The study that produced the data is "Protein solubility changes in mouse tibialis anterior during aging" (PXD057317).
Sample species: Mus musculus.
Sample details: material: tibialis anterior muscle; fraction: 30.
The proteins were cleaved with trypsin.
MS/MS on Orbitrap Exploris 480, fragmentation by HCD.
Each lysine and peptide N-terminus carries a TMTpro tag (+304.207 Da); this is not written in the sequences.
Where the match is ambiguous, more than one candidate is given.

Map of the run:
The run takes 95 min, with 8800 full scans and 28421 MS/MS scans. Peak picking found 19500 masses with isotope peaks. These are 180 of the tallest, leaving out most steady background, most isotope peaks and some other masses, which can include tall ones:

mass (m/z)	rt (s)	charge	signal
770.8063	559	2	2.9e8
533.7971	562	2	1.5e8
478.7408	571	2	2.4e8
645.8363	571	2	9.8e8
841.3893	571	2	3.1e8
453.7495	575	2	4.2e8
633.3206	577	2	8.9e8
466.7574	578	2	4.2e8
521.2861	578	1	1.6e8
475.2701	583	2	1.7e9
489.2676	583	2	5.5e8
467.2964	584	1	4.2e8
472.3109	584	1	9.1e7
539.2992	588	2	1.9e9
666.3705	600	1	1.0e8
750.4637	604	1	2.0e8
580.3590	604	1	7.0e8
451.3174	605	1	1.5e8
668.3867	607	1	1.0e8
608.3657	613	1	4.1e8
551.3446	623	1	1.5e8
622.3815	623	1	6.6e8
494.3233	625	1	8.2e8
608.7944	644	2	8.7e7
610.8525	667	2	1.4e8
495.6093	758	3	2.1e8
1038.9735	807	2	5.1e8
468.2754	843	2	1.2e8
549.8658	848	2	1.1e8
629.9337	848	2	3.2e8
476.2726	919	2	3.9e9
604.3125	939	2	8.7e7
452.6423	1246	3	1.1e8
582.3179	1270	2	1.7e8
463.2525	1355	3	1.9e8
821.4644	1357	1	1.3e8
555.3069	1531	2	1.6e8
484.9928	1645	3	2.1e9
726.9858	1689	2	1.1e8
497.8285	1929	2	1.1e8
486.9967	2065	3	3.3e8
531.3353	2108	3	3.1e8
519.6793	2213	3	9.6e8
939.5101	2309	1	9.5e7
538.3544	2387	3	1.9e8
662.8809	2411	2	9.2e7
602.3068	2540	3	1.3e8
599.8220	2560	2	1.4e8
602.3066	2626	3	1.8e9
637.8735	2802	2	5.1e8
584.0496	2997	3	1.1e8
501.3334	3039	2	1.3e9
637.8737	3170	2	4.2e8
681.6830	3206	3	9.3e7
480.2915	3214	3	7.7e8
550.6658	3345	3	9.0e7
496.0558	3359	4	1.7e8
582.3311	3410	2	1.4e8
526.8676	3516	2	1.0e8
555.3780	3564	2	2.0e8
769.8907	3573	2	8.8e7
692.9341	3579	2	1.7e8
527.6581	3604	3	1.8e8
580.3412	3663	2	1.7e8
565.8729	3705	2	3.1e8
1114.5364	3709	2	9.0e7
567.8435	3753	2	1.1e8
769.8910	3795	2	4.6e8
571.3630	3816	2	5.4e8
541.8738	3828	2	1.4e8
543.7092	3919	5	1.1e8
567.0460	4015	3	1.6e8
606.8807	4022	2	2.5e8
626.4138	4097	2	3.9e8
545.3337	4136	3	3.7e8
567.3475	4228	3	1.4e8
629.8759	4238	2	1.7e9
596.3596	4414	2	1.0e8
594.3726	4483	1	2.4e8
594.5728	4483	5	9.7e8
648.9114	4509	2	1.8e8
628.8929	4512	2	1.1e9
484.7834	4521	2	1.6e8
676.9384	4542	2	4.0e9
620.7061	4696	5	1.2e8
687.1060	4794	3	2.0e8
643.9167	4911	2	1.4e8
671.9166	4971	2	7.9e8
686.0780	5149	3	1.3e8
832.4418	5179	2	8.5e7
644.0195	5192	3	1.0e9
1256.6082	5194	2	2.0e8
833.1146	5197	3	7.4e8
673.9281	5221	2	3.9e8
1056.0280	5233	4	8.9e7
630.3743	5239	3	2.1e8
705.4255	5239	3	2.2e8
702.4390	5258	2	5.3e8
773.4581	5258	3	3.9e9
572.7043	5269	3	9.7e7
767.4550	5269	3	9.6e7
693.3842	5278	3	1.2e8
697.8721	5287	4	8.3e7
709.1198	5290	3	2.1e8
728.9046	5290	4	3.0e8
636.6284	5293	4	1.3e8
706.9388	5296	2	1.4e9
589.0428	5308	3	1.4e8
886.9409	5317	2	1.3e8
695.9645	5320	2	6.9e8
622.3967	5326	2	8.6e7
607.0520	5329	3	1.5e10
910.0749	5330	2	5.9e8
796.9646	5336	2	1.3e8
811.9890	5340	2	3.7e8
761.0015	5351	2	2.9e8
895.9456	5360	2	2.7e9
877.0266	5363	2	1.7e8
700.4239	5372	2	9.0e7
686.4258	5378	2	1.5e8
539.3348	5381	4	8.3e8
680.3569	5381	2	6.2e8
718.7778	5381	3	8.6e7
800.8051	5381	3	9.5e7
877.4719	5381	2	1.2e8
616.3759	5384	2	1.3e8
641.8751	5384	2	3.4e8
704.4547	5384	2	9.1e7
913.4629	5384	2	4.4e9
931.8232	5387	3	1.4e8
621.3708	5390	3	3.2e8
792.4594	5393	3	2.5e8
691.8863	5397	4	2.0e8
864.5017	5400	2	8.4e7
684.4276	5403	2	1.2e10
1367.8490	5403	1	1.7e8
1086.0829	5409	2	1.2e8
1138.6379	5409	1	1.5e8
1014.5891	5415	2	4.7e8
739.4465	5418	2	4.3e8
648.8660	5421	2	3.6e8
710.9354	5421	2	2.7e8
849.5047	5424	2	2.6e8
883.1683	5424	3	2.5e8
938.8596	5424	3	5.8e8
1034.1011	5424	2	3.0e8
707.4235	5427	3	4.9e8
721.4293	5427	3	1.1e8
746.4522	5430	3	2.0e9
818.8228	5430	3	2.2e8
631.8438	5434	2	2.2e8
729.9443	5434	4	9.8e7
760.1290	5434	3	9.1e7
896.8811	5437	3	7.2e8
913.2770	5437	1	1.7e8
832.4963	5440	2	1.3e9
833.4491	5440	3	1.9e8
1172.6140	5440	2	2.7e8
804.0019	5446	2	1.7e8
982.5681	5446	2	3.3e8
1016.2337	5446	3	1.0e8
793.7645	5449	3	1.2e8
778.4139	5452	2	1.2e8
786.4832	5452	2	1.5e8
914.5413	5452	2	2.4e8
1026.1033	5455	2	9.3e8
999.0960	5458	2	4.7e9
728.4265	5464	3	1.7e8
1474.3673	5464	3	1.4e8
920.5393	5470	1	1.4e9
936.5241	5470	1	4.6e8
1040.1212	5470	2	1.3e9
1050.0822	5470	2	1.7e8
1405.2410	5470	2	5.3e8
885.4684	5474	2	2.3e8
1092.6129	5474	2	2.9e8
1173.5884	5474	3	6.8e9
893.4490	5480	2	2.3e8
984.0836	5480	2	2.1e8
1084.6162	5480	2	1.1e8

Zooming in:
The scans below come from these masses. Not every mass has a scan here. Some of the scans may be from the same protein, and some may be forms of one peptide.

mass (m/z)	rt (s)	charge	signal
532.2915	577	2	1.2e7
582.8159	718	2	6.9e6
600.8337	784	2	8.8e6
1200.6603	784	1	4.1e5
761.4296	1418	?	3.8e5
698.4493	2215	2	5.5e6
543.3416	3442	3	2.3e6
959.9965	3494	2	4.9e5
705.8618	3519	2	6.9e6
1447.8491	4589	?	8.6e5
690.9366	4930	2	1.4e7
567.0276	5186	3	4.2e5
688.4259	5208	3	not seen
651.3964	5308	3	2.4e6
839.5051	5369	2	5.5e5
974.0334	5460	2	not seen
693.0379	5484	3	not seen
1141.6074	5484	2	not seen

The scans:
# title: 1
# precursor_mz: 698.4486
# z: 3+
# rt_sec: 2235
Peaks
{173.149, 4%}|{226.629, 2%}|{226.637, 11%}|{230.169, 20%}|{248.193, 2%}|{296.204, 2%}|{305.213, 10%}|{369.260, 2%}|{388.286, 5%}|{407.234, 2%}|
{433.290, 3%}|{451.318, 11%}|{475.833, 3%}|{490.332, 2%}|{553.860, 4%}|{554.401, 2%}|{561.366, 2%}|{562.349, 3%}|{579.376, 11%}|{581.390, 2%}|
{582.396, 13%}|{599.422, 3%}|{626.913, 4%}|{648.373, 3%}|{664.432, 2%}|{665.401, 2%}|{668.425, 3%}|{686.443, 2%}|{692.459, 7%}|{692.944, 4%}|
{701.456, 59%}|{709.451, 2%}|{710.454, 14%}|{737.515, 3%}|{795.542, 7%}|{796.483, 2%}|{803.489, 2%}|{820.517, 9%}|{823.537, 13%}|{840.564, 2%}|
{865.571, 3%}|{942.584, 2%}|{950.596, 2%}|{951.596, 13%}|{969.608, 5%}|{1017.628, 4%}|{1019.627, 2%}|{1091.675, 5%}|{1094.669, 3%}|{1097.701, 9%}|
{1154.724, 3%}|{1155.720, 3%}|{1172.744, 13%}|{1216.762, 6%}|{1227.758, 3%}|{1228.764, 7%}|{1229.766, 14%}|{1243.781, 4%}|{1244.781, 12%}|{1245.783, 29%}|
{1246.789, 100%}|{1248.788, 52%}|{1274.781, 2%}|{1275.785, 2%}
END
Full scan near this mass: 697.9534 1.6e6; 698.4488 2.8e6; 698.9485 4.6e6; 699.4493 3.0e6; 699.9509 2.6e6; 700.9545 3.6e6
Interpreted peaks: none
Rank 1: none found

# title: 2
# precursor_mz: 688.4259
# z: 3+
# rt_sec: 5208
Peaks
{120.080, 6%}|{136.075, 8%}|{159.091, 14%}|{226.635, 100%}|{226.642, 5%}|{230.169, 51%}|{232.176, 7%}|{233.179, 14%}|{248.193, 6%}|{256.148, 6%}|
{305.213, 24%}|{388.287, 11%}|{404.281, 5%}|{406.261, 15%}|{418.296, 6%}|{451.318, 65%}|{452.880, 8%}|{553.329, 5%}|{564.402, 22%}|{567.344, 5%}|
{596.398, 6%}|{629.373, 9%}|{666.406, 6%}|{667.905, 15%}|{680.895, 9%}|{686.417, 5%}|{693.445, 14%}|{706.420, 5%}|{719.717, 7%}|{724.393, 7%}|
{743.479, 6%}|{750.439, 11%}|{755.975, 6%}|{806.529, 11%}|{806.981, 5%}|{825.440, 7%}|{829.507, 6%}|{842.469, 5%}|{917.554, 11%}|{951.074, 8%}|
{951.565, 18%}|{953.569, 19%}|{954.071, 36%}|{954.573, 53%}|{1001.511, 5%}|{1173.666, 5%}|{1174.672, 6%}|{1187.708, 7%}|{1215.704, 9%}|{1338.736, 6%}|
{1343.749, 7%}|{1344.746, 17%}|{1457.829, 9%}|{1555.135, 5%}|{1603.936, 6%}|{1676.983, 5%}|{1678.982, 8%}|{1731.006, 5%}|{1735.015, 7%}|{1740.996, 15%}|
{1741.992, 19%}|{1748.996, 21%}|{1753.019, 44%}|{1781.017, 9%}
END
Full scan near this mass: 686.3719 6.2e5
Interpreted peaks:
ion	m/z
y1	451.318
y2	564.402
y3	693.445
y4	806.529
y9++	755.975
y10++	829.507
b1	406.261
b2	553.329
b5	724.393
b6	825.440
b7++	629.373
b9++	750.439
b10++	806.981
F immonium	120.080
tag ion	305.213
Rank 1: TFGGGTKLEIK
Confidence: low, 50%
Lower-ranked matches: TFGGGTKLELK - low, 50%

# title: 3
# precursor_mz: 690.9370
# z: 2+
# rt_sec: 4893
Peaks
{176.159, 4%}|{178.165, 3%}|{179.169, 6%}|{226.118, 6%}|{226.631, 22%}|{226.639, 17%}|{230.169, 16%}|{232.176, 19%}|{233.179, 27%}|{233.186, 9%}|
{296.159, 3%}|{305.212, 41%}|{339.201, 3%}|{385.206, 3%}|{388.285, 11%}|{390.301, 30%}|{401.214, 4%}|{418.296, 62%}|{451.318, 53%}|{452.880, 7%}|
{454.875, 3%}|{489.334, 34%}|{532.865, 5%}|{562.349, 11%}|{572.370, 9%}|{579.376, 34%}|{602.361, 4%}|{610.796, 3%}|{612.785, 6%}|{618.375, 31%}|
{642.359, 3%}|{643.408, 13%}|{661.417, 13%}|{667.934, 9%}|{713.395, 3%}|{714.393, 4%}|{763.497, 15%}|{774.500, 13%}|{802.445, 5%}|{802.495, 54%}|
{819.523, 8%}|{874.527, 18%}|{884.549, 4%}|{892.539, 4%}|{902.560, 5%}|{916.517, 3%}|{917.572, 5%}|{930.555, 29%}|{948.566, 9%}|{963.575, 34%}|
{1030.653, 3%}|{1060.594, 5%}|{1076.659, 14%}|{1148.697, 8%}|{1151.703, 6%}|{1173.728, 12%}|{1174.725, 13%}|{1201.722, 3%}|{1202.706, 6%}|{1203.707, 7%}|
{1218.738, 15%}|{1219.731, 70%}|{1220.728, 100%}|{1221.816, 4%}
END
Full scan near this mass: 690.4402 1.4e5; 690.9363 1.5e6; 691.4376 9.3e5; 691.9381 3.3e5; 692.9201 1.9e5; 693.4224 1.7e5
Interpreted peaks: none
Rank 1: none found

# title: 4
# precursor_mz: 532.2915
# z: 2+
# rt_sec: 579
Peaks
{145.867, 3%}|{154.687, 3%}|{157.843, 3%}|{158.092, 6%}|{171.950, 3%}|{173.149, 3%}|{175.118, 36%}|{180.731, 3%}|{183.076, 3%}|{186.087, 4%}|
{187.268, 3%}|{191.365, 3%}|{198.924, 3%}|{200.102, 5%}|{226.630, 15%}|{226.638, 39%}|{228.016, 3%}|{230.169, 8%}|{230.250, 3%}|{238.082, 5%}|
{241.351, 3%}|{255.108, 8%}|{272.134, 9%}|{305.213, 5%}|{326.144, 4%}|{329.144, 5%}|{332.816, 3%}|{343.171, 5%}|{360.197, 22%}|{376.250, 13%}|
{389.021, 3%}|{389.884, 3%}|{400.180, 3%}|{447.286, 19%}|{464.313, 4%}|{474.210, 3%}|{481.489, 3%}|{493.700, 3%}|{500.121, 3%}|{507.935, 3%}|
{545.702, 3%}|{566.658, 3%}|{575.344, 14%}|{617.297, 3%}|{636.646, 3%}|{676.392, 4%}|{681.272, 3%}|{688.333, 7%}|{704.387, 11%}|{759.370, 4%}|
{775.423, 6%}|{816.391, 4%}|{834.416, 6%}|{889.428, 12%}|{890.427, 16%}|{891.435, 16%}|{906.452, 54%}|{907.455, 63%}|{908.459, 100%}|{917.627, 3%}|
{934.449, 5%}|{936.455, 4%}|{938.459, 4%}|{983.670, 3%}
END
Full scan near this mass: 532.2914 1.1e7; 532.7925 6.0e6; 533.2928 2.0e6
Interpreted peaks:
ion	m/z
y1	175.118
y3	360.197
y5	617.297
y6	688.333
b1	376.250
b2	447.286
b3	575.344
b4	704.387
b5	775.423
y1-NH3	158.092
y2-NH3	272.134
y3-NH3	343.171
a4	676.392
int AQE	329.144
int AQEA	400.180
tag ion	305.213
Rank 1: AAQEANR
Confidence: very high, 98%

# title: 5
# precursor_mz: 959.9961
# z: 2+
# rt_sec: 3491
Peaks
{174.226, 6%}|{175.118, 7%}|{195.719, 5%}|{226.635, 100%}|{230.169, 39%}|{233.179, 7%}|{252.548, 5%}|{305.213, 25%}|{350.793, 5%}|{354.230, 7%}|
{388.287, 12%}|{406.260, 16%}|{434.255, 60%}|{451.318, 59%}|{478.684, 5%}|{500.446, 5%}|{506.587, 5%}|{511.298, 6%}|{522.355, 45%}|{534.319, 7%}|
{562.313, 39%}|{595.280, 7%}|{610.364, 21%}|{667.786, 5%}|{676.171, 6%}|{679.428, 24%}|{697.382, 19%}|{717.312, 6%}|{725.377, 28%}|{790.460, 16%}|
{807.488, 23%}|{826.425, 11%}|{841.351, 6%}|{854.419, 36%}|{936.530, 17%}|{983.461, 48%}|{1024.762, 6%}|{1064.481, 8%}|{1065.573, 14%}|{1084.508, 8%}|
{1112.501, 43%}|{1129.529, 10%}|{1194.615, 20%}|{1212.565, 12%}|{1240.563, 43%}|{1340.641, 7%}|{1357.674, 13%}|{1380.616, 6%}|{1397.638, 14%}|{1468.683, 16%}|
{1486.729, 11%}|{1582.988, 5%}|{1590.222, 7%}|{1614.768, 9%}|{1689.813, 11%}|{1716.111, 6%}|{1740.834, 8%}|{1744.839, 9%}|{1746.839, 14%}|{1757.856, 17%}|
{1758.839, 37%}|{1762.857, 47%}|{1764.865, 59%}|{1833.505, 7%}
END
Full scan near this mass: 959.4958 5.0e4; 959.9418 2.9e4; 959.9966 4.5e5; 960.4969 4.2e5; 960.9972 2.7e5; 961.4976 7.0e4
Interpreted peaks:
ion	m/z
y1	451.318
y3	679.428
y4	807.488
y5	936.530
y6	1065.573
y7	1194.615
y8	1357.674
b1	434.255
b2	562.313
b3	725.377
b4	854.419
b5	983.461
b6	1112.501
b7	1240.563
b9	1468.683
y4-NH3	790.460
y8-NH3	1340.641
a1	406.260
a2	534.319
a3	697.382
a4	826.425
a6	1084.508
a7	1212.565
tag ion	305.213
Rank 1: EQYEEEQEVK
Confidence: very high, 99%

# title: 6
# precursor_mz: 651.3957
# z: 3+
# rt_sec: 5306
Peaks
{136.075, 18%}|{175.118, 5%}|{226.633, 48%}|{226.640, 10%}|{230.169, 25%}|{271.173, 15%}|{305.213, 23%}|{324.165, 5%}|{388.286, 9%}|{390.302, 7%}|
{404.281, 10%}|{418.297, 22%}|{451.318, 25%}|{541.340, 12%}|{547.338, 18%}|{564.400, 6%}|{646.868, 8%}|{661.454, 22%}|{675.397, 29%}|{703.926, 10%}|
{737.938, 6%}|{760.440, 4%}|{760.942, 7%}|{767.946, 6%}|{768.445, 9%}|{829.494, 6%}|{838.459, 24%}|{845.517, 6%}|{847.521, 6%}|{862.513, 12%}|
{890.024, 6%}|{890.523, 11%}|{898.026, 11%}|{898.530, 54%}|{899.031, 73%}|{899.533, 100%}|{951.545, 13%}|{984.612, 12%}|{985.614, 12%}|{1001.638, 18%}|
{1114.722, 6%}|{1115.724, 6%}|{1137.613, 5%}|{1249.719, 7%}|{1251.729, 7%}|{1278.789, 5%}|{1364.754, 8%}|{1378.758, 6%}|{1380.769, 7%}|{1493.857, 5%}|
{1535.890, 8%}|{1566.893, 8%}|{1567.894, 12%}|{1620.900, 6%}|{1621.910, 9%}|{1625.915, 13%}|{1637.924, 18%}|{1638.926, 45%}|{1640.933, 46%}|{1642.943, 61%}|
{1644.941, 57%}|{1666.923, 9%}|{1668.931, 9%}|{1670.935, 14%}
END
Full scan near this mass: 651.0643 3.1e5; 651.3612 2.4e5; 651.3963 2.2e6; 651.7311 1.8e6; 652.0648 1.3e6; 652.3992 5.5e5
Interpreted peaks:
ion	m/z
y1	451.318
y2	564.400
y3	661.454
y6	1001.638
y7	1114.722
y10++	767.946
b1	418.297
b2	547.338
b3	675.397
b4	838.459
b5	951.545
y6-NH3	984.612
a1	390.302
Y immonium	136.075
tag ion	305.213
y10++ M+1	768.445
y6-NH3 M+1	985.614
y7 M+1	1115.724
Rank 1: LEQYLPSRPLK
Confidence: very high, 99%

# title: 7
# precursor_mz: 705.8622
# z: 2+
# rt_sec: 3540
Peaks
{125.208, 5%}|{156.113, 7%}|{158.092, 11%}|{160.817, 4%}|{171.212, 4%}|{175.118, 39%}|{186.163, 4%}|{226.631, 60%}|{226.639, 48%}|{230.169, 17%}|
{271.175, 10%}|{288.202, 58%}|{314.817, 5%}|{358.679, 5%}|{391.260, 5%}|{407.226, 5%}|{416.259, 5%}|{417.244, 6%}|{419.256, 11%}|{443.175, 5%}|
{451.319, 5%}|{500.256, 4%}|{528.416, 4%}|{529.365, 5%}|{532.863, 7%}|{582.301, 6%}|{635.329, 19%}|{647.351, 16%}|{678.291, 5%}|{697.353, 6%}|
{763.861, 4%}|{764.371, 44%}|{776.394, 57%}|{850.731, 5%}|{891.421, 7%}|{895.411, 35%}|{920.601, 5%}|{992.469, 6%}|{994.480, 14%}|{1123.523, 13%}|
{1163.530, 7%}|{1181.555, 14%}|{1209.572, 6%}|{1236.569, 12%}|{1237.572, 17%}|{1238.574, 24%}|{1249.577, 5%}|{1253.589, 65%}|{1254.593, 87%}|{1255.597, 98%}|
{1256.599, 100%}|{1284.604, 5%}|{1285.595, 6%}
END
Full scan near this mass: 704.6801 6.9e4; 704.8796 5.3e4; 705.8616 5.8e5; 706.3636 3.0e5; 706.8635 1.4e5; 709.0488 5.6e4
Interpreted peaks:
ion	m/z
y1	175.118
y2	288.202
y3	417.244
y5	647.351
y6	776.394
y7	891.421
y8	992.469
b1	419.256
b3	635.329
b4	764.371
b5	895.411
b6	994.480
b7	1123.523
y1-NH3	158.092
y2-NH3	271.175
a1	391.260
prec-NH3++	697.353
Rank 1: NTDEMVELR
Confidence: very high, 99%

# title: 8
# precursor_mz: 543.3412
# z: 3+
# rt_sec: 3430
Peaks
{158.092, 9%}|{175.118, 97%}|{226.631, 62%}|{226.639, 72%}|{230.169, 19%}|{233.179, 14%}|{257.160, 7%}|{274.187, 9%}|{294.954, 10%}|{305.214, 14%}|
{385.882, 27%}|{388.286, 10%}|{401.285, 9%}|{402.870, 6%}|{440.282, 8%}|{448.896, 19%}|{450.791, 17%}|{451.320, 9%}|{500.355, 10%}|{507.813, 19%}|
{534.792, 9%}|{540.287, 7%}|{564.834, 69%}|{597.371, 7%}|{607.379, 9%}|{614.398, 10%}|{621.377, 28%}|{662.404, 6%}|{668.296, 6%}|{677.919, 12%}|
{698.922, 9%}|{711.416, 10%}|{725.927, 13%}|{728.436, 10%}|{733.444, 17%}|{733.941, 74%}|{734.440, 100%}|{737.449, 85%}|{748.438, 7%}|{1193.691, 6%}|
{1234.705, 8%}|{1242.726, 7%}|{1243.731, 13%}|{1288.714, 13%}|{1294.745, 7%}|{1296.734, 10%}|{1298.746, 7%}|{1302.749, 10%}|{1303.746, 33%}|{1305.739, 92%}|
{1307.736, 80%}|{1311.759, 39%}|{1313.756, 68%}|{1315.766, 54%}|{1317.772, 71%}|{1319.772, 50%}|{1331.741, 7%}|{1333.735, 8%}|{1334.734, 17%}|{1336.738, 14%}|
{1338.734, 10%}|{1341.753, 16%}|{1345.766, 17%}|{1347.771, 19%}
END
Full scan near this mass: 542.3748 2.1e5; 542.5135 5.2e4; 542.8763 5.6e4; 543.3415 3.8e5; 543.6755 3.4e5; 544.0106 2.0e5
Interpreted peaks:
ion	m/z
y1	175.118
y2	274.187
y4	500.355
y5	614.398
y6	728.436
b2++	450.791
b3++	507.813
b4++	564.834
b5++	621.377
b6++	677.919
y1-NH3	158.092
y2-NH3	257.160
y5-NH3	597.371
y6-NH3	711.416
a1	440.282
tag ion	305.214
Rank 1: YKNNILVR
Confidence: very high, 99%

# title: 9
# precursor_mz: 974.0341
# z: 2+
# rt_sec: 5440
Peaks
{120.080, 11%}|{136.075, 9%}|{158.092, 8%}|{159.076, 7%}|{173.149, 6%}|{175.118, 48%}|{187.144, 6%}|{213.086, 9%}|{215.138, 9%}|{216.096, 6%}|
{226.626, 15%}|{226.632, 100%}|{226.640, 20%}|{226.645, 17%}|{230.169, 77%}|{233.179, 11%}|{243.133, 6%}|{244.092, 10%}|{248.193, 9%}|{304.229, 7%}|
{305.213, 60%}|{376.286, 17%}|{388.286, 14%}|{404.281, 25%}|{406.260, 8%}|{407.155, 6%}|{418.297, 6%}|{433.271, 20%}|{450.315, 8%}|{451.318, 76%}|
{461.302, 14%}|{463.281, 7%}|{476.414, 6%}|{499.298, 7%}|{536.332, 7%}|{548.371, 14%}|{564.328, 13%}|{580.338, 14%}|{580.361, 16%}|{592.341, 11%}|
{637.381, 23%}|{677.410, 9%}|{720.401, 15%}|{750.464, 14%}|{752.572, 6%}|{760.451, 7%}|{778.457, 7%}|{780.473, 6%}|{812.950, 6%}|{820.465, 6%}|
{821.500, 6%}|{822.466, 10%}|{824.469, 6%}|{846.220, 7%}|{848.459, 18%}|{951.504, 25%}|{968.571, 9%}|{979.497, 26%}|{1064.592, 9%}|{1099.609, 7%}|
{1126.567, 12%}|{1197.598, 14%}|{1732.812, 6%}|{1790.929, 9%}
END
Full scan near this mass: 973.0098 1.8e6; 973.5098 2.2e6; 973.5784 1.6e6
Interpreted peaks:
ion	m/z
y1	451.318
y2	580.361
y3	637.381
y4	750.464
y5	821.500
y6	968.571
y7	1099.609
b1	404.281
b2	461.302
b3	592.341
b4	720.401
b5	848.459
b6	979.497
b7	1126.567
b8	1197.598
a1	376.286
a5	820.465
a6	951.504
F immonium	120.080
tag ion	305.213
Rank 1: VGMQQMFALGEK
Confidence: very high, 99%

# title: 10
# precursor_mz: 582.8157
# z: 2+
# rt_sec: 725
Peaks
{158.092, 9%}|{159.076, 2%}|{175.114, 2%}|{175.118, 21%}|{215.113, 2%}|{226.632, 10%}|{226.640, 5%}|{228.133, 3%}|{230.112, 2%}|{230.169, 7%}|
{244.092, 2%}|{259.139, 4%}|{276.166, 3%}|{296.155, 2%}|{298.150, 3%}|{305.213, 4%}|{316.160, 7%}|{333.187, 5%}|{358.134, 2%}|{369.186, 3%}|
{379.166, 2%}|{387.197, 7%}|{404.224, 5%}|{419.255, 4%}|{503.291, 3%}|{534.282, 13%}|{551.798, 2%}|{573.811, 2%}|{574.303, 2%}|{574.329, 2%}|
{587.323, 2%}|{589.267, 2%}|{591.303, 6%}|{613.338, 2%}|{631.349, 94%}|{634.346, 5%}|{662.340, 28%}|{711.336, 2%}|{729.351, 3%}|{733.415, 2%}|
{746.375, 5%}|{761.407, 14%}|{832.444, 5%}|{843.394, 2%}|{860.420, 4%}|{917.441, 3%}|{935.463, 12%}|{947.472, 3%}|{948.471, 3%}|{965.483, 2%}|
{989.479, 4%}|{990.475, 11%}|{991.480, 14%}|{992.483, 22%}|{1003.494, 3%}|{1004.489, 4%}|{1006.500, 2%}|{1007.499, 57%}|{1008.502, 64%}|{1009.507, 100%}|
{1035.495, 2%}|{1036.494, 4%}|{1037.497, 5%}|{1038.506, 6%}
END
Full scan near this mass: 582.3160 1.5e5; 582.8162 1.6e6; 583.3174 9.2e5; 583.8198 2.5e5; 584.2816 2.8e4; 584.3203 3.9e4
Interpreted peaks:
ion	m/z
y1	175.118
y2	276.166
y3	333.187
y4	404.224
y5	503.291
y6	574.329
y7	631.349
y8	746.375
b1	419.255
b2	534.282
b3	591.303
b4	662.340
b5	761.407
b6	832.444
y1-NH3	158.092
y2-NH3	259.139
y3-NH3	316.160
y4-NH3	387.197
y7-H2O	613.338
y8-NH3	729.351
a4	634.346
a5	733.415
prec-H2O++	573.811
prec-NH3++	574.303
int GAV	228.133
int AGT	230.112
int DGA	244.092
tag ion	305.213
Rank 1: NDGAVAGTR
Confidence: very high, 99%

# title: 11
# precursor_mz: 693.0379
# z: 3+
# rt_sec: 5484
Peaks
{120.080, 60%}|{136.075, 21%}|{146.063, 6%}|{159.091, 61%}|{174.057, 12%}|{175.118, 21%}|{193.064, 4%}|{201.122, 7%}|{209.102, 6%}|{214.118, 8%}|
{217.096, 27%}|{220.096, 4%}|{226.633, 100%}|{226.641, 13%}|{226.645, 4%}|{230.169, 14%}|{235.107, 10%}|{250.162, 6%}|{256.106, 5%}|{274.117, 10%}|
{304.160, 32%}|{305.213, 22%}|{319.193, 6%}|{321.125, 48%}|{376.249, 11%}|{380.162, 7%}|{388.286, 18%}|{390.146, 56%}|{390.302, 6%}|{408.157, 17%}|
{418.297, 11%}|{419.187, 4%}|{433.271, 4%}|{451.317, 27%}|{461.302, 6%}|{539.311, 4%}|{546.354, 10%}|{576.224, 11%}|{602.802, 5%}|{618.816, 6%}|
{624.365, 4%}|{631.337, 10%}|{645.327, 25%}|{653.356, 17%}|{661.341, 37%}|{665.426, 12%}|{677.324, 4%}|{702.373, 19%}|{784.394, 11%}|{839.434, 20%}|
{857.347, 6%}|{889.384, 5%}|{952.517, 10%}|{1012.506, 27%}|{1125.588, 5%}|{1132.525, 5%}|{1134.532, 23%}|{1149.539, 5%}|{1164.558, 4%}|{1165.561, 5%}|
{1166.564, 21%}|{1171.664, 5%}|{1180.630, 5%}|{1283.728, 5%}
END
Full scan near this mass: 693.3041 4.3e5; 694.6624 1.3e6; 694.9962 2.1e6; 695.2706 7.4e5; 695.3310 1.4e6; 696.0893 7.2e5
Interpreted peaks:
ion	m/z
y1	175.118
y2	304.160
y3	419.187
y5	631.337
y6	702.373
y7	839.434
y8	952.517
y10	1180.630
b1	376.249
b2	539.311
b3	653.356
b4	784.394
b6	1012.506
b7	1125.588
Y immonium	136.075
tag ion	305.213
Rank 1: AYNMLDIIHAVIDER
Confidence: very high, 99%

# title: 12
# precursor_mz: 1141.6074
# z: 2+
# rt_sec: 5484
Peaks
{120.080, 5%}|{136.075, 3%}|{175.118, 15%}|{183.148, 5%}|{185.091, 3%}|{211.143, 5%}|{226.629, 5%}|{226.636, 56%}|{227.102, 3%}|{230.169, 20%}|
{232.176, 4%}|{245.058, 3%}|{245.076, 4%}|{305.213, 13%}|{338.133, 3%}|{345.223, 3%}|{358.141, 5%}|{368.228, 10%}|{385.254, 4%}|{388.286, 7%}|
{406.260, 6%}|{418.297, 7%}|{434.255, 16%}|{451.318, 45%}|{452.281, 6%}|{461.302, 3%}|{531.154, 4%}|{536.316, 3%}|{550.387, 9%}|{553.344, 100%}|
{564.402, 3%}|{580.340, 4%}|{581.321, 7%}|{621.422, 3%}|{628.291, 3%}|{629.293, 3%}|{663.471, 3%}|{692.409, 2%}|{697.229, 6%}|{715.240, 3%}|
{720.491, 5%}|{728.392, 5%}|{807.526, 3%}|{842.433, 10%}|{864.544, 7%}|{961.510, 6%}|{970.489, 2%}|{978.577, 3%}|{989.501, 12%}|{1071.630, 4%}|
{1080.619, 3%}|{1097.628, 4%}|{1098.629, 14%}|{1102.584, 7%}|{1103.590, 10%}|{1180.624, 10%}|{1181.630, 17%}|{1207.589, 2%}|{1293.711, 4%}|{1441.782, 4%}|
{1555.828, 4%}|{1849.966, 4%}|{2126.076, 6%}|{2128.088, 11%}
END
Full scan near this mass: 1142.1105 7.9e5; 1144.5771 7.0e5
Interpreted peaks:
ion	m/z
y1	175.118
y3	385.254
y5	553.344
y9	970.489
y11	1180.624
y12	1293.711
b1	434.255
b2	581.321
b3	728.392
b4	842.433
b5	989.501
b6	1102.584
y3-NH3	368.228
y5-NH3	536.316
b7-H2O	1181.630
a1	406.260
a5	961.510
int LP-CO	183.148
int LP	211.143
int PLSSQD	628.291
F immonium	120.080
tag ion	305.213
Rank 1: EFFNFLPLSSQDPAPIR
Confidence: very high, 99%

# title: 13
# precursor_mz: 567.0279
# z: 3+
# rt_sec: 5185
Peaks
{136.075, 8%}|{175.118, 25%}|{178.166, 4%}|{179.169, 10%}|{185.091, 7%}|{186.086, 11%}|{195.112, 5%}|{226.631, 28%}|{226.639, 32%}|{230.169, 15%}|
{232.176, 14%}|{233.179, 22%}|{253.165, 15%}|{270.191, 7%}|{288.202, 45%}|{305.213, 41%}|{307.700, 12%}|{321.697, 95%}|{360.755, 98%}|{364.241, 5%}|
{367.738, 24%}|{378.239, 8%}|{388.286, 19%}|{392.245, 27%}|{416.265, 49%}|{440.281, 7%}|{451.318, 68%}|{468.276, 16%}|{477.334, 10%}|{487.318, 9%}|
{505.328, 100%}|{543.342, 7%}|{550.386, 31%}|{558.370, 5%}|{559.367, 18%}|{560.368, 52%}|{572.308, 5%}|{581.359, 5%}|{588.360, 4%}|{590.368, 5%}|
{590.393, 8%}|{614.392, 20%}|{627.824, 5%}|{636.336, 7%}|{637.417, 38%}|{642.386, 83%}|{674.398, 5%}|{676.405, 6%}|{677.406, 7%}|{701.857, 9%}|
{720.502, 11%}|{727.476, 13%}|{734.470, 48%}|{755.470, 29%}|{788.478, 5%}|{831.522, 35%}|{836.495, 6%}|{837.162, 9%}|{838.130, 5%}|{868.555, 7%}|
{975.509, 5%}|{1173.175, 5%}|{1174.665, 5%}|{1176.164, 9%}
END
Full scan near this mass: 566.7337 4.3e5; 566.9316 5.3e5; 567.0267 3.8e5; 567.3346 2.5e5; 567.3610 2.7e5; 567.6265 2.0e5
Interpreted peaks:
ion	m/z
y1	451.318
y2	550.386
y3	637.417
y4	734.470
y4++	367.738
y5	831.522
y5++	416.265
b1	392.245
b2	505.328
b3	642.386
b3++	321.697
b4	755.470
b4++	378.239
b5	868.555
b2-H2O	487.318
a2	477.334
a3	614.392
a4	727.476
int PS	185.091
int PP	195.112
tag ion	305.213
Rank 1: SIHILPPSVK
Confidence: very high, 99%

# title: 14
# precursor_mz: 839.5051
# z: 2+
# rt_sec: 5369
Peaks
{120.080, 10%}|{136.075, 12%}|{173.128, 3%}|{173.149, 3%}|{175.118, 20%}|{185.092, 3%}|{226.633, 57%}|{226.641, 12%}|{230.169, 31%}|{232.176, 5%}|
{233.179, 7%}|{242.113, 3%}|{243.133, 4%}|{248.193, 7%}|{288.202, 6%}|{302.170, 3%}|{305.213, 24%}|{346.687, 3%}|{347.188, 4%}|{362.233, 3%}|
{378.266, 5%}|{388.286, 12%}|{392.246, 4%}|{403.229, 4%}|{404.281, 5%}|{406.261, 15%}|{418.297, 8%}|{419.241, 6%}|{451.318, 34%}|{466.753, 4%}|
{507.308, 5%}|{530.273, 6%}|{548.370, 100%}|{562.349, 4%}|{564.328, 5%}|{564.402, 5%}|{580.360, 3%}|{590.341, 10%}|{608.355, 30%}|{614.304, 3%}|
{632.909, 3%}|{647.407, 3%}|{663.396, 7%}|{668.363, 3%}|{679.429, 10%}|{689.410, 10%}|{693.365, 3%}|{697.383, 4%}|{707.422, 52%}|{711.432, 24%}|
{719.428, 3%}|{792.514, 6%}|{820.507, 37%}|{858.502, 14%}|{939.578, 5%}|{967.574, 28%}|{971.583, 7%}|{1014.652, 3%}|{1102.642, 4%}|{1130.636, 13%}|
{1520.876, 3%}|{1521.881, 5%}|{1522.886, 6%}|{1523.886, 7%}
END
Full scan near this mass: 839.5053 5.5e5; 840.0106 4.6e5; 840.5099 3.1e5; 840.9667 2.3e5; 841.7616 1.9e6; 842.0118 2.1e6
Interpreted peaks:
ion	m/z
y1	451.318
y2	548.370
y3	711.432
y4	858.502
y5	971.583
b1	406.261
b2	507.308
b3	608.355
b4	707.422
b5	820.507
b6	967.574
b7	1130.636
b3-H2O	590.341
b4-H2O	689.410
a1	378.266
a3	580.360
a4	679.429
a5	792.514
a6	939.578
a7	1102.642
int TTV	302.170
F immonium	120.080
Y immonium	136.075
tag ion	305.213
Rank 1: TTTVIFYPK
Confidence: very high, 99%

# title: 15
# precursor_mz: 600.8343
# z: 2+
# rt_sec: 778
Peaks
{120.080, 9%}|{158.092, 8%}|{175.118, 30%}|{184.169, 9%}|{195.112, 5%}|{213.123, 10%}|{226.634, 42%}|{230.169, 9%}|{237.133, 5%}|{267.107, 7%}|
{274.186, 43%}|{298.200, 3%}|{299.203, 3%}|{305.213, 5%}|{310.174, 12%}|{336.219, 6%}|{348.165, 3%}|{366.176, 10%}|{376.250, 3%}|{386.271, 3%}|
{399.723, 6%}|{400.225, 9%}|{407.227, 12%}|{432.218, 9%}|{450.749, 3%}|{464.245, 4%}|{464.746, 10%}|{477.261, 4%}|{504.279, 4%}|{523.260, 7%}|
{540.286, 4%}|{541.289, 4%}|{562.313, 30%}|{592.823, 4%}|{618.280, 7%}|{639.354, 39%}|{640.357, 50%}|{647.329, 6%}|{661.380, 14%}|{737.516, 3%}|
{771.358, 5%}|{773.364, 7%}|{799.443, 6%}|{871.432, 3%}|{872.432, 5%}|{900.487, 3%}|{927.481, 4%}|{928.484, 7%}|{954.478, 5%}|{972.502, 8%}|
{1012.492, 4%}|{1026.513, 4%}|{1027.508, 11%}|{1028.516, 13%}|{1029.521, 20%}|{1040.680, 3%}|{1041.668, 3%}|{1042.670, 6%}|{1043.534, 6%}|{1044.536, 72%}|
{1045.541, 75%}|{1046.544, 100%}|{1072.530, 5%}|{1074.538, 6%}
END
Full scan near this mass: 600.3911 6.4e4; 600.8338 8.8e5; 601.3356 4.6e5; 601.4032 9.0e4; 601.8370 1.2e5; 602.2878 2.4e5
Interpreted peaks:
ion	m/z
y1	175.118
y2	274.186
y4	540.286
y5	639.354
b1	376.250
b3	562.313
b4	661.380
b5++	399.723
b6	927.481
b6++	464.245
y1-NH3	158.092
y4-NH3	523.260
int VHE-H2O	348.165
int VHE	366.176
tag ion	305.213
Rank 1: AADVHEVR
Confidence: very high, 99%

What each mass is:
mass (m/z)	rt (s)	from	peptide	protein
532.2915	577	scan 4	AAQEANR	Clip1
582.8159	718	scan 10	NDGAVAGTR	Clip1 (or a close relative)
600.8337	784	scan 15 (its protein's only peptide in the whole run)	AADVHEVR	Pkm (or a close relative) (rests on one peptide)
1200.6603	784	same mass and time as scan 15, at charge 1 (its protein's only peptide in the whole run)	AADVHEVR	Pkm (or a close relative) (rests on one peptide)
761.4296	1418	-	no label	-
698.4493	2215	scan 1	no label	-
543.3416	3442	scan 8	YKNNILVR	Jph1
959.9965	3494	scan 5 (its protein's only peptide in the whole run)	EQYEEEQEVK	Myh15 (rests on one peptide)
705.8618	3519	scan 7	NTDEMVELR	Hnrnpk
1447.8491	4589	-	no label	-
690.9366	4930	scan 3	no label	-
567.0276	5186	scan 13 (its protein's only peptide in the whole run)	SIHILPPSVK	Shoc2 (rests on one peptide)
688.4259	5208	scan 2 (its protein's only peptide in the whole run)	TFGGGTKLEIK (I or L uncertain)	Ig kappa chain V-III region PC 6684 (P01670) (or a close relative) (rests on one peptide)
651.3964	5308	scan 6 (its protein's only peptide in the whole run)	LEQYLPSRPLK	Chkb (rests on one peptide)
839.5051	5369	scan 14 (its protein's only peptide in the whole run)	TTTVIFYPK	Chac2 (rests on one peptide)
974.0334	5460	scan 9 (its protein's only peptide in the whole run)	VGMQQMFALGEK	Acp6 (rests on one peptide)
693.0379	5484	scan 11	AYNMLDIIHAVIDER	Pccb
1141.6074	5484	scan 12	EFFNFLPLSSQDPAPIR	Pccb

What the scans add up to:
- Scans 4 and 10: 2 peptides of CAP-Gly domain-containing linker protein 1 (Clip1, Q922J3). These scans cover residues 252-260 and 1013-1019 of its 1391 residues. 1 of the peptides could also come from a close relative.
- Scans 11 and 12: 2 peptides of Propionyl-CoA carboxylase beta chain, mitochondrial (Pccb, Q99MN9). These scans cover residues 275-291 and 315-329 of its 541 residues.